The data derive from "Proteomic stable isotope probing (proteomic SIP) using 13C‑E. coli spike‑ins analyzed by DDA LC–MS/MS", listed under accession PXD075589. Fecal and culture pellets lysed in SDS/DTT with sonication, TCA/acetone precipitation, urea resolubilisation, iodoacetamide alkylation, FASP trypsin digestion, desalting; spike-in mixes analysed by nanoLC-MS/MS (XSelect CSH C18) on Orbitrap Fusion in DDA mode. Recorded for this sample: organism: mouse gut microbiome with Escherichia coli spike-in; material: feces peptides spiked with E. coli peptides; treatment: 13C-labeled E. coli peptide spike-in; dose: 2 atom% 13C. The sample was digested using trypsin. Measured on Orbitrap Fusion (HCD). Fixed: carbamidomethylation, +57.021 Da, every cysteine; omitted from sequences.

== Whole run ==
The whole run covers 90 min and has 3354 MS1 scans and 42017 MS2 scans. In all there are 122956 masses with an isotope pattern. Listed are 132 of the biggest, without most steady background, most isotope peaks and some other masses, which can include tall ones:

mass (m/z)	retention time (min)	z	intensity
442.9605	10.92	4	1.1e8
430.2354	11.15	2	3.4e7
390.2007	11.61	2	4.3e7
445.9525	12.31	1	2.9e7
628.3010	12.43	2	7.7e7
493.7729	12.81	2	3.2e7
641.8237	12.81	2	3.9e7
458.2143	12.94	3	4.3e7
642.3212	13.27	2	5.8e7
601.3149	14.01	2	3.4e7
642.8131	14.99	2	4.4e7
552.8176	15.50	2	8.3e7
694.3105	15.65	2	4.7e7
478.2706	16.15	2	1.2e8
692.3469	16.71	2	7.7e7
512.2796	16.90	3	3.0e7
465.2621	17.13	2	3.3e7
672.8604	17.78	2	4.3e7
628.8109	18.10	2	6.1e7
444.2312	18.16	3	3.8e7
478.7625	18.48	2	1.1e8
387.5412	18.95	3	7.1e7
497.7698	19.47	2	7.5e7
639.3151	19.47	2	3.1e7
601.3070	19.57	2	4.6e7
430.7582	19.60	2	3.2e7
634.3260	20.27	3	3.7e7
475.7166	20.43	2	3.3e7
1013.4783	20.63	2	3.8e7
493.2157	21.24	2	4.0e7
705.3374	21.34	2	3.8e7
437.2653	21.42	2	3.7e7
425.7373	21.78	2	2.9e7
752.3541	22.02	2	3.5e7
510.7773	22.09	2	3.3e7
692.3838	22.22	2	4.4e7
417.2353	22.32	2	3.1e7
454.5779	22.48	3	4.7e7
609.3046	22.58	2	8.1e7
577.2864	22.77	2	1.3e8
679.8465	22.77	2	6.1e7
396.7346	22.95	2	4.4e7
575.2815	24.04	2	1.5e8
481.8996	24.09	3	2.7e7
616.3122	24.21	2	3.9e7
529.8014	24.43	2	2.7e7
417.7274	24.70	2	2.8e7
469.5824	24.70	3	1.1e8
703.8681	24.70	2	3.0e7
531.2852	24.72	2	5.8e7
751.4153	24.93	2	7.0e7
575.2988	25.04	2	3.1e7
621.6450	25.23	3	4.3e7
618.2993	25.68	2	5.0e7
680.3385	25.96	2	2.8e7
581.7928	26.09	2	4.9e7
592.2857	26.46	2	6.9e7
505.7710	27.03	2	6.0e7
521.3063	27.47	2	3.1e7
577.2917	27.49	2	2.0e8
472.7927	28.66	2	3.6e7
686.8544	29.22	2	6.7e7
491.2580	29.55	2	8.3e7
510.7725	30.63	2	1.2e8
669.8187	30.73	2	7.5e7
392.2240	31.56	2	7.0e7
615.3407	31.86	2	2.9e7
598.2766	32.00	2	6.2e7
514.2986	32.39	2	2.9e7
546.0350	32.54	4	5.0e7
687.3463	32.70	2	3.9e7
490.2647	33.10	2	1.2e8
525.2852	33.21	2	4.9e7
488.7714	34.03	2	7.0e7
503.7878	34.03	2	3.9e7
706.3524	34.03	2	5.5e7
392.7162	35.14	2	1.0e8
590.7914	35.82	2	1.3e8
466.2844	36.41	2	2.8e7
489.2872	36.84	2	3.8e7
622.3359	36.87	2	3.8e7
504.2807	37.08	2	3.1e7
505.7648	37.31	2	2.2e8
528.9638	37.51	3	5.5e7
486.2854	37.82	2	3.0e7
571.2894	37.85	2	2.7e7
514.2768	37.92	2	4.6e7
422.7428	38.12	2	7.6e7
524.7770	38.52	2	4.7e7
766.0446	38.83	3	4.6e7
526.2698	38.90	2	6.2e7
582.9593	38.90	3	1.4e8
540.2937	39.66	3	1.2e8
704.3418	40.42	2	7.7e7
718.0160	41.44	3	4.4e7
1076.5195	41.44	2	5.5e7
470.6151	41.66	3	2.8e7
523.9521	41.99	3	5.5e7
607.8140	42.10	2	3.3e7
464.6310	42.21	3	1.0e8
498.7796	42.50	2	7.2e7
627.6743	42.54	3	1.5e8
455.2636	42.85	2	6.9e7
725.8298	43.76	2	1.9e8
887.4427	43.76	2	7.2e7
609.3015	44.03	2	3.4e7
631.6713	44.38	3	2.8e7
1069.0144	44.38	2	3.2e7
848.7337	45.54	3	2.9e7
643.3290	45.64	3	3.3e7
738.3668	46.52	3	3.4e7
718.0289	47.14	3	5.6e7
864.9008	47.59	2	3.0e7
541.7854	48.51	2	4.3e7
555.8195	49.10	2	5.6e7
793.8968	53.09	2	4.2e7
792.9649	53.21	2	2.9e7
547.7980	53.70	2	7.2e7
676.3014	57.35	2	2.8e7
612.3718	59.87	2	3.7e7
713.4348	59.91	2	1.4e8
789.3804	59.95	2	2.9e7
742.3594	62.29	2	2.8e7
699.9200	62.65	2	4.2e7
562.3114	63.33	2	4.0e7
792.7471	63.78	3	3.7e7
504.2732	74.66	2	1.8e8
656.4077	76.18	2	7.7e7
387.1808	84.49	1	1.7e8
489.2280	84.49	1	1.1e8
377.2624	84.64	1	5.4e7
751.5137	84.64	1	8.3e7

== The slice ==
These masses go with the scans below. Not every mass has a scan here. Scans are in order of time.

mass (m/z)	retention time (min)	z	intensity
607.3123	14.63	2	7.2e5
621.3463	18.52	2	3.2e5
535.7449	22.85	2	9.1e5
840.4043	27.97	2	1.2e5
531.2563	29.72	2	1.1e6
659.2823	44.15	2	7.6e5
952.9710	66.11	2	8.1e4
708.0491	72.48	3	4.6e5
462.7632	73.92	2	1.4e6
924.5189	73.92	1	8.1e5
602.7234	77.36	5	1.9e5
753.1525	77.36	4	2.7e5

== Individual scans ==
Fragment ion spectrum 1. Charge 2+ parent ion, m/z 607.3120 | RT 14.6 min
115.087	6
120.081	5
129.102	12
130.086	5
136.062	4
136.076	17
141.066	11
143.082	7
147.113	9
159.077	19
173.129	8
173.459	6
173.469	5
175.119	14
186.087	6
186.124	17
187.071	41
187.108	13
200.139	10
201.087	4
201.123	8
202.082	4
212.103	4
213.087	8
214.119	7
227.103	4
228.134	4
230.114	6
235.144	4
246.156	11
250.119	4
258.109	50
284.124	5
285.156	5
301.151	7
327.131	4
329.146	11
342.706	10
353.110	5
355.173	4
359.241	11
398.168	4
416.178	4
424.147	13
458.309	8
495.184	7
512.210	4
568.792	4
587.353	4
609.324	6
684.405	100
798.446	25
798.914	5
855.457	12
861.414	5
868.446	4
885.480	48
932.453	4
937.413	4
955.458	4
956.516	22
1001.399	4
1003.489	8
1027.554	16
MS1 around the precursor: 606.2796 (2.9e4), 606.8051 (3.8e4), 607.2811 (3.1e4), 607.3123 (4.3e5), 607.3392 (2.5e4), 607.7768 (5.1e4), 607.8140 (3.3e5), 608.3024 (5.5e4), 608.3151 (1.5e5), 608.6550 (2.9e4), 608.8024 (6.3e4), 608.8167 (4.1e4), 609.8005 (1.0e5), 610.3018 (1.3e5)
Plausible peptides:
- GEAASNPEVIAR, probability 0.99
Fragment annotation: internal AA-CO 115.087, internal AA 143.082, a2 159.077, y1 175.119, b2 187.071, internal EA 201.087, internal SN 202.082, internal NP 212.103, internal PE 227.103, a3 230.114, y2 246.156, b3 258.109, a4 301.151, b4 329.146, y6(2+) 342.706, y3 359.241, b5-H2O 398.168, b5 416.178, y4 458.309, b6-H2O 512.210, y5 587.353, y6 684.405, y7 798.446, y8-NH3 868.446, y8 885.480, y9 956.516, y10 1027.554

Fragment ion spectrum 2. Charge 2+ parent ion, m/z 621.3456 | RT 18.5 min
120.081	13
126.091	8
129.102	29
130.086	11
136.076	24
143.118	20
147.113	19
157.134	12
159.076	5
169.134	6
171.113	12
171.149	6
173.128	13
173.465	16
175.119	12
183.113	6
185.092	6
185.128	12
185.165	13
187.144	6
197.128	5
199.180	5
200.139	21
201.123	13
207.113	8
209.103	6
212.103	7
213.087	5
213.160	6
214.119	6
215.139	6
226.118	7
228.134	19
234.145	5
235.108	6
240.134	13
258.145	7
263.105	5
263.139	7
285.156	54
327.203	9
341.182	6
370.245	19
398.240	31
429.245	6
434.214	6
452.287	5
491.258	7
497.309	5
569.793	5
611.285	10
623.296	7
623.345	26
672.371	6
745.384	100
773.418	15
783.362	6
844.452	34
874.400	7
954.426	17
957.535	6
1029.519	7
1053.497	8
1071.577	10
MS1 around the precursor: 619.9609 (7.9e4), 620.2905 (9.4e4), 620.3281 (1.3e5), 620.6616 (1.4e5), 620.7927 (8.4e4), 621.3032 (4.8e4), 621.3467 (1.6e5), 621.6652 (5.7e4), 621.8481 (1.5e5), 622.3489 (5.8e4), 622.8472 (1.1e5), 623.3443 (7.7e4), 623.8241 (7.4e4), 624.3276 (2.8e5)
Plausible peptides:
- AVNIVPNSTGAAK, probability 0.90
Fragment annotation: y1-H2O 129.102, y1-NH3 130.086, a2 143.118, y1 147.113, b2 171.113, y2-H2O 200.139, y2-NH3 201.123, b3 285.156, internal VNI 327.203, a4 370.245, b4 398.240, y5-H2O 429.245, b5 497.309, y8 745.384, y9 844.452, y10 957.535, y11 1071.577

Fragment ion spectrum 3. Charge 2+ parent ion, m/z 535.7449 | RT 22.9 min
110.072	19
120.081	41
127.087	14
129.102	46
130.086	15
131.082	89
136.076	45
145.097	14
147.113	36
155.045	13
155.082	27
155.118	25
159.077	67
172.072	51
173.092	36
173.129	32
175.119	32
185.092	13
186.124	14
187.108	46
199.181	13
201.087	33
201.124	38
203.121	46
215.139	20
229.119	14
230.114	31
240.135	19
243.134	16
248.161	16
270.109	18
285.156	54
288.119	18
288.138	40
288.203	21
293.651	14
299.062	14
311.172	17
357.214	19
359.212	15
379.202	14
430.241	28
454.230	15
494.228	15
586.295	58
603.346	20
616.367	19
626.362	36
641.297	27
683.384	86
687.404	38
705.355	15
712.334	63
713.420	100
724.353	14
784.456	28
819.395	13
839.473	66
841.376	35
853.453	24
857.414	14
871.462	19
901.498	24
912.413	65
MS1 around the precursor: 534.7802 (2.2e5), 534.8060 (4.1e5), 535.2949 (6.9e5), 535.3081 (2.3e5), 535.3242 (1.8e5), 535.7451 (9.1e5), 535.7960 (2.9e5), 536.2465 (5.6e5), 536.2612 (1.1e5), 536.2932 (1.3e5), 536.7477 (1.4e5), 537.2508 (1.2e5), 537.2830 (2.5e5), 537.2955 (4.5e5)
Plausible peptides:
- SAAEAFDMTK, probability 0.99
Fragment annotation: immonium F 120.081, y1-H2O 129.102, y1-NH3 130.086, a2 131.082, y1 147.113, b2 159.077, b3 230.114, y2 248.161, y3 379.202, y4 494.228, y5 641.297, y6 712.334, y7 841.376, y8 912.413

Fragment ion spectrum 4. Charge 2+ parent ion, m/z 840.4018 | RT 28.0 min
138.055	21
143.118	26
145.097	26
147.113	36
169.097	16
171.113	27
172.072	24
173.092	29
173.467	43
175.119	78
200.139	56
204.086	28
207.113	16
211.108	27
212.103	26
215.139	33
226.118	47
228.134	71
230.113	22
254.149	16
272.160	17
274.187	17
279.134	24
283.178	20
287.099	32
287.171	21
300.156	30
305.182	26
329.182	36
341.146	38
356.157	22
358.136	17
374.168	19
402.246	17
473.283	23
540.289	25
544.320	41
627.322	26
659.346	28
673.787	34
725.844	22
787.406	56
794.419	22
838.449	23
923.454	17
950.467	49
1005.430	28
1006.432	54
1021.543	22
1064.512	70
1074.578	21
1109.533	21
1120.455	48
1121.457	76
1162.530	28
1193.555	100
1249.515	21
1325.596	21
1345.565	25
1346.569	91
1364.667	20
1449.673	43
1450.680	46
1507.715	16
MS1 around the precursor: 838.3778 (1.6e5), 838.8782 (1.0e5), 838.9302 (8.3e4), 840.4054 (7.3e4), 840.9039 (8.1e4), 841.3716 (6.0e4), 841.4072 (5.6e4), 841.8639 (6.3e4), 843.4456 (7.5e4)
Plausible peptides:
- TASGGIENYQDAAQVR, probability 0.98
Fragment annotation: a2 145.097, b2 173.092, y1 175.119, internal GGI 228.134, y2 274.187, internal GIE 300.156, b5-H2O 356.157, b5 374.168, y3 402.246, y4 473.283, y5 544.320, y6 659.346, y7 787.406, y8 950.467, y9 1064.512, y10 1193.555, y14 1507.715

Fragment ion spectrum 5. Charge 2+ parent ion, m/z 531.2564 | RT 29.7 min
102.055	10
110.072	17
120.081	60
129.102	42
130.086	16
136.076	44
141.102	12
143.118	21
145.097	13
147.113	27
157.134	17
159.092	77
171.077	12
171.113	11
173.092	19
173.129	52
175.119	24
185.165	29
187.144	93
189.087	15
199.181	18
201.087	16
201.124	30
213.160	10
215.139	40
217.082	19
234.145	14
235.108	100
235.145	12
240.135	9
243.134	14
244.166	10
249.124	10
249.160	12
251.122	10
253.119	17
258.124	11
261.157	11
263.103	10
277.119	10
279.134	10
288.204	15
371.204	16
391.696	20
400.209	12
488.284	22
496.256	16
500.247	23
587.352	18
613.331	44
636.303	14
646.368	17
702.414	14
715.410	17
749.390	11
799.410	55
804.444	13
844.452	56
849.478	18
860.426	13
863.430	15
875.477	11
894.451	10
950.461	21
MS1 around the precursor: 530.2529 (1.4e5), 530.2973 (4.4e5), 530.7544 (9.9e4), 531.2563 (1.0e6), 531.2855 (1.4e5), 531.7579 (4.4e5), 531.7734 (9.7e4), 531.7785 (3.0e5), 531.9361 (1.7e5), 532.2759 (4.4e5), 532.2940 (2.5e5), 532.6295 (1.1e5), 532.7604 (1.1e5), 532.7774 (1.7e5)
Plausible peptides:
- DFWIEHSK, probability 0.99
Fragment annotation: immonium E 102.055, immonium H 110.072, immonium F 120.081, y1-H2O 129.102, y1-NH3 130.086, y1 147.113, immonium W 159.092, y2 234.145, a2 235.108, b2 263.103, y3 371.204, y6-NH3(2+) 391.696, y6(2+) 400.209, y4 500.247, y5 613.331, y6 799.410
Probably mixed in: TIEQVAELR [z=2] - y1 175.119, b2 215.139, y2 288.204, y4 488.284, y5 587.352, y6 715.410, y7 844.452

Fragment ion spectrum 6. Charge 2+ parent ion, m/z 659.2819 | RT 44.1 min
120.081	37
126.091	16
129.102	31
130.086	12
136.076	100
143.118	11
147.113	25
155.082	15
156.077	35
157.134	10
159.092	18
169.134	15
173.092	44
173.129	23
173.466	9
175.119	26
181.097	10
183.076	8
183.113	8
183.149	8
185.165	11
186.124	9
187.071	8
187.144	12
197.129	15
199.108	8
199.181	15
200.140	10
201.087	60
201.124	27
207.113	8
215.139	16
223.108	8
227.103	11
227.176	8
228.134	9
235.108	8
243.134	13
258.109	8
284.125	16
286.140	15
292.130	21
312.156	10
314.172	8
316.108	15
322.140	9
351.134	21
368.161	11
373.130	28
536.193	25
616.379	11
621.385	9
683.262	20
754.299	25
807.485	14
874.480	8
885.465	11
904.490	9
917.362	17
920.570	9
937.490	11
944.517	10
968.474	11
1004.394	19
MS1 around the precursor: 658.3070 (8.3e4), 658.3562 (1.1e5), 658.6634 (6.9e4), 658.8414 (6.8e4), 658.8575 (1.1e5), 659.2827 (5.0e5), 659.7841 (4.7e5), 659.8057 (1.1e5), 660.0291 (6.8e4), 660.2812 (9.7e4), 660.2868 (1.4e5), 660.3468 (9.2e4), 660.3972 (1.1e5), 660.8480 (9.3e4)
Plausible peptides:
- AELSYAFYGCH, probability 0.99
Fragment annotation: immonium F 120.081, immonium Y 136.076, y1 156.077, a2 173.092, internal LS-CO 173.129, b2-H2O 183.076, internal LS-H2O 183.113, b2 201.087, internal LS 201.124, internal YA-CO 207.113, internal EL-CO 215.139, internal YA 235.108, internal EL 243.134, b3 314.172, y2 316.108, internal SYA 322.140, internal FYG 368.161, y3 373.130, y4 536.193, y5 683.262, y6 754.299, y7 917.362, y8 1004.394

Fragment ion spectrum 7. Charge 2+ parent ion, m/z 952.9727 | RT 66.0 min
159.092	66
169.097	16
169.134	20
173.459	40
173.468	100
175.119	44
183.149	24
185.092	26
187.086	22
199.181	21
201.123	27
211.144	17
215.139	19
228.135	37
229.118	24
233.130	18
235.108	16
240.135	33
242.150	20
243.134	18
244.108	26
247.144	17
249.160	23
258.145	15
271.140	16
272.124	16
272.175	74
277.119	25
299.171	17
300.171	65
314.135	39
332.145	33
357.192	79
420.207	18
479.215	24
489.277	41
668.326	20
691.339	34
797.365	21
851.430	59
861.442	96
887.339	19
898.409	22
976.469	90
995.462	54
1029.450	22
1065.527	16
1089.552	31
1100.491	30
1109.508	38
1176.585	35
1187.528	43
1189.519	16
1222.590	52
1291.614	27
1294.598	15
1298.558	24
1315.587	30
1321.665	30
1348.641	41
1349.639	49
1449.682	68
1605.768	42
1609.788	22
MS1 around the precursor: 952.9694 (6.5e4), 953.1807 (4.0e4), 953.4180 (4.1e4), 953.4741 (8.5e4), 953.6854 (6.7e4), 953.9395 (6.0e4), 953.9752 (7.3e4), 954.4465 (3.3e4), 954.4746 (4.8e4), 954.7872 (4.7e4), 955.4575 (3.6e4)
Plausible peptides:
- IWGVTGDSLN[Deamidated]GLSDSLNR, probability 0.99
Fragment annotation: immonium W 159.092, y1 175.119, internal GVT-H2O 240.135, internal GVT 258.145, a2 272.175, b2 300.171, b3 357.192, y4 489.277, y6 691.339, y8 861.442, y9 976.469, y10 1089.552, y11 1176.585, y12 1291.614, y13 1348.641, y13 13C 1349.639, y14 1449.682, y16 1605.768

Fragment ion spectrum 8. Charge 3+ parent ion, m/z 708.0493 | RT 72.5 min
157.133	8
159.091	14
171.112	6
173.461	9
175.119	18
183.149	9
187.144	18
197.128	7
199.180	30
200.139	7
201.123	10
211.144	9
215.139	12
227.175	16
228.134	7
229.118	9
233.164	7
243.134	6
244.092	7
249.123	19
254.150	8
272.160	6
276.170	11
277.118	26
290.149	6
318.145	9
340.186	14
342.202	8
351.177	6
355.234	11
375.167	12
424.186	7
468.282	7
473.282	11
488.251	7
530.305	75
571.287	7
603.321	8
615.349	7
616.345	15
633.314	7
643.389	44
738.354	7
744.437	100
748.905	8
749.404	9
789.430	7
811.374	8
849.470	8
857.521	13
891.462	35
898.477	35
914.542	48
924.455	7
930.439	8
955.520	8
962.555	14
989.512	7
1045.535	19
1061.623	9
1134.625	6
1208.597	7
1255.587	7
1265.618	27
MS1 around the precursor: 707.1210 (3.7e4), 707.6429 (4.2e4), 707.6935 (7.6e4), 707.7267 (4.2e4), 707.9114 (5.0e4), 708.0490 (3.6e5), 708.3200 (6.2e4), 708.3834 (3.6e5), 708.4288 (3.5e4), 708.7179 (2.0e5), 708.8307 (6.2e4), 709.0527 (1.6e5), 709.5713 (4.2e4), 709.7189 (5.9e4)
Plausible peptides:
- FEFKPLEPGYGITIGNALR, probability 0.99
Fragment annotation: internal GI 171.112, y1 175.119, internal PL-CO 183.149, internal IT-CO 187.144, internal IT-H2O 197.128, internal PL 211.144, internal IT 215.139, internal LE 243.134, a2 249.123, internal GIT-H2O 254.150, internal GIT 272.160, internal FK 276.170, b2 277.118, internal PGY 318.145, internal PLE 340.186, internal PGYG 375.167, b3 424.186, internal KPLE 468.282, y4 473.282, internal PGYGI 488.251, y5 530.305, y12(2+) 616.345, b11(2+) 633.314, y6 643.389, y7 744.437, y8 857.521, b7 891.462, y9 914.542, b9 1045.535, y11 1134.625, b10 1208.597, b11 1265.618

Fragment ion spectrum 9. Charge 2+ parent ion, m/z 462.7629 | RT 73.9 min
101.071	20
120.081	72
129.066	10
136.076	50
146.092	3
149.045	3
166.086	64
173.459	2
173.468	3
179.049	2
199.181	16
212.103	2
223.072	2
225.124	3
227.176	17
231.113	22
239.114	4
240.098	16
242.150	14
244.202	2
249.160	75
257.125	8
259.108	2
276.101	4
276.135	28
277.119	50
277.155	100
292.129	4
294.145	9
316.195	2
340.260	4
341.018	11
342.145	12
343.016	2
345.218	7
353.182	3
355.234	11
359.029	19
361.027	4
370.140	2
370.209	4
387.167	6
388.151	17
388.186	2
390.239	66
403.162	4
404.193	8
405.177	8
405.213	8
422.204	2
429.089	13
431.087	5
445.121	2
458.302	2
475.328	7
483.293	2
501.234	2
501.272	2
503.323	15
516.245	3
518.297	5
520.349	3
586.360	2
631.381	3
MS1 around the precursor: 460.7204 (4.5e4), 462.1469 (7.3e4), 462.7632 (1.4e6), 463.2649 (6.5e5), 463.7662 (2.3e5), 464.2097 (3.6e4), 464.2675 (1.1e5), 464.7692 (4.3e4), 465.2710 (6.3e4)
Plausible peptides:
- YLLLQQF, probability 0.95
Fragment annotation: immonium Q 101.071, immonium F 120.081, immonium Y 136.076, y1 166.086, internal LL-CO 199.181, internal LL 227.176, internal LQ 242.150, a2 249.160, internal QQ 257.125, y2-H2O 276.135, y2-NH3 277.119, b2 277.155, y2 294.145, internal LLL 340.260, internal LLQ 355.234, internal LQQ 370.209, b3 390.239, y3-H2O 404.193, y3-NH3 405.177, y3 422.204, a4 475.328, internal LLQQ 483.293, b4 503.323, b5 631.381

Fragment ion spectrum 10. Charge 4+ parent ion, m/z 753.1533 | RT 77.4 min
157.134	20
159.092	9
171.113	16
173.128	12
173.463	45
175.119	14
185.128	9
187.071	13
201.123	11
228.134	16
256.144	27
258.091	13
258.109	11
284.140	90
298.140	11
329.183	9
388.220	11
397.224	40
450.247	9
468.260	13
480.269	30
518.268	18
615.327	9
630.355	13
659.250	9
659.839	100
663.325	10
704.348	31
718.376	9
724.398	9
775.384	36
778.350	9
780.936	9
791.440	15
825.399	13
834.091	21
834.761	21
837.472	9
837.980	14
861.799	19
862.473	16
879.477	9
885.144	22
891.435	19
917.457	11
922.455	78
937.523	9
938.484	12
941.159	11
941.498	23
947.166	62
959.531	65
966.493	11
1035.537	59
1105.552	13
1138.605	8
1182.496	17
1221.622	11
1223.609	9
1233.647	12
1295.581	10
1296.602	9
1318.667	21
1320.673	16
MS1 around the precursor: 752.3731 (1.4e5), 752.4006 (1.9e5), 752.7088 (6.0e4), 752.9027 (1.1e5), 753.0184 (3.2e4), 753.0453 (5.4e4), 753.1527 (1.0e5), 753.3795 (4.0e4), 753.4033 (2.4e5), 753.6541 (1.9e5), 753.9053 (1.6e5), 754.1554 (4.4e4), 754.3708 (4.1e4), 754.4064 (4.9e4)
Plausible peptides:
- GLGEAGGHSQIESILITIKDDTIYLTHK, probability 0.90
Fragment annotation: b2 171.113, b3 228.134, y12(2+) 724.398, y13(2+) 780.936, y14(2+) 837.472, y14(2+) 13C 837.980, y24(3+) 885.144, y26(3+) 947.166, y9 1105.552, y10 1233.647

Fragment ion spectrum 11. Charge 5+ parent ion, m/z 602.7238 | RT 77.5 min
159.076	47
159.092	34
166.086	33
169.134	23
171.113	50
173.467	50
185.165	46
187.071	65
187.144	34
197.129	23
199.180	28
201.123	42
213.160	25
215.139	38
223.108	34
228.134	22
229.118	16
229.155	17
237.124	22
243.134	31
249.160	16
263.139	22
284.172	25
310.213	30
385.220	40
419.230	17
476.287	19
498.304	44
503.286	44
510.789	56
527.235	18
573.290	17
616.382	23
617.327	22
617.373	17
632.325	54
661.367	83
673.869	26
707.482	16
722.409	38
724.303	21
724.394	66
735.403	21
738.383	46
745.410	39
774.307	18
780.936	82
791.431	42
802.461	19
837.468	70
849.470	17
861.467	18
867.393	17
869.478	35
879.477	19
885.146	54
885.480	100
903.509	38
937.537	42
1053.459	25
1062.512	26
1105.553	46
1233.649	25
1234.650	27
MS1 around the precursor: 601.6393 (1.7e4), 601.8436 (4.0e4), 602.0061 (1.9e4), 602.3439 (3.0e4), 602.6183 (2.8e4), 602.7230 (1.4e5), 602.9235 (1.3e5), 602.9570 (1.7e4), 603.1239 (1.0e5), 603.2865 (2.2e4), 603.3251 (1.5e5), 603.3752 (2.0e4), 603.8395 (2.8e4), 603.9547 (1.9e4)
The same neutral mass as scan 10, in a different charge state and at about the same time. The peaks in common include scan 10's b2, b3, y9, y10, y12(2+), y13(2+) and y24(3+).
Plausible peptides:
- GLGEAGGHSQIESILITIKDDTIYLTHK, probability 0.99
Fragment annotation: b2 171.113, b3 228.134, y2 284.172, y3 385.220, y4 498.304, y10(2+) 617.327, y5 661.367, y11(2+) 673.869, y12(2+) 724.394, y13(2+) 780.936, y23(3+) 861.467, y24(3+) 885.146, y24(3+) 13C 885.480, y16(2+) 937.537, y9 1105.553, y10 1233.649, y10 13C 1234.650
Probably mixed in: VKPVLLGPVTWLWLGK [z=3] - y5 616.382, b7 707.482, y6 802.461, y7 903.509

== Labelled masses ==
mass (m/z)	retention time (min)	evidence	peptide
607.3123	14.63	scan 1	GEAASNPEVIAR
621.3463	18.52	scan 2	AVNIVPNSTGAAK
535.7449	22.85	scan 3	SAAEAFDMTK
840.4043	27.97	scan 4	TASGGIENYQDAAQVR
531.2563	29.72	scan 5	DFWIEHSK
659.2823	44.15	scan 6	AELSYAFYGCH
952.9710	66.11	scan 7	IWGVTGDSLN[Deamidated]GLSDSLNR
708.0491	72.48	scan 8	FEFKPLEPGYGITIGNALR
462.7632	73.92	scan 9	YLLLQQF
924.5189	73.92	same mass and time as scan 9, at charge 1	YLLLQQF
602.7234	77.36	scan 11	GLGEAGGHSQIESILITIKDDTIYLTHK
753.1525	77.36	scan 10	GLGEAGGHSQIESILITIKDDTIYLTHK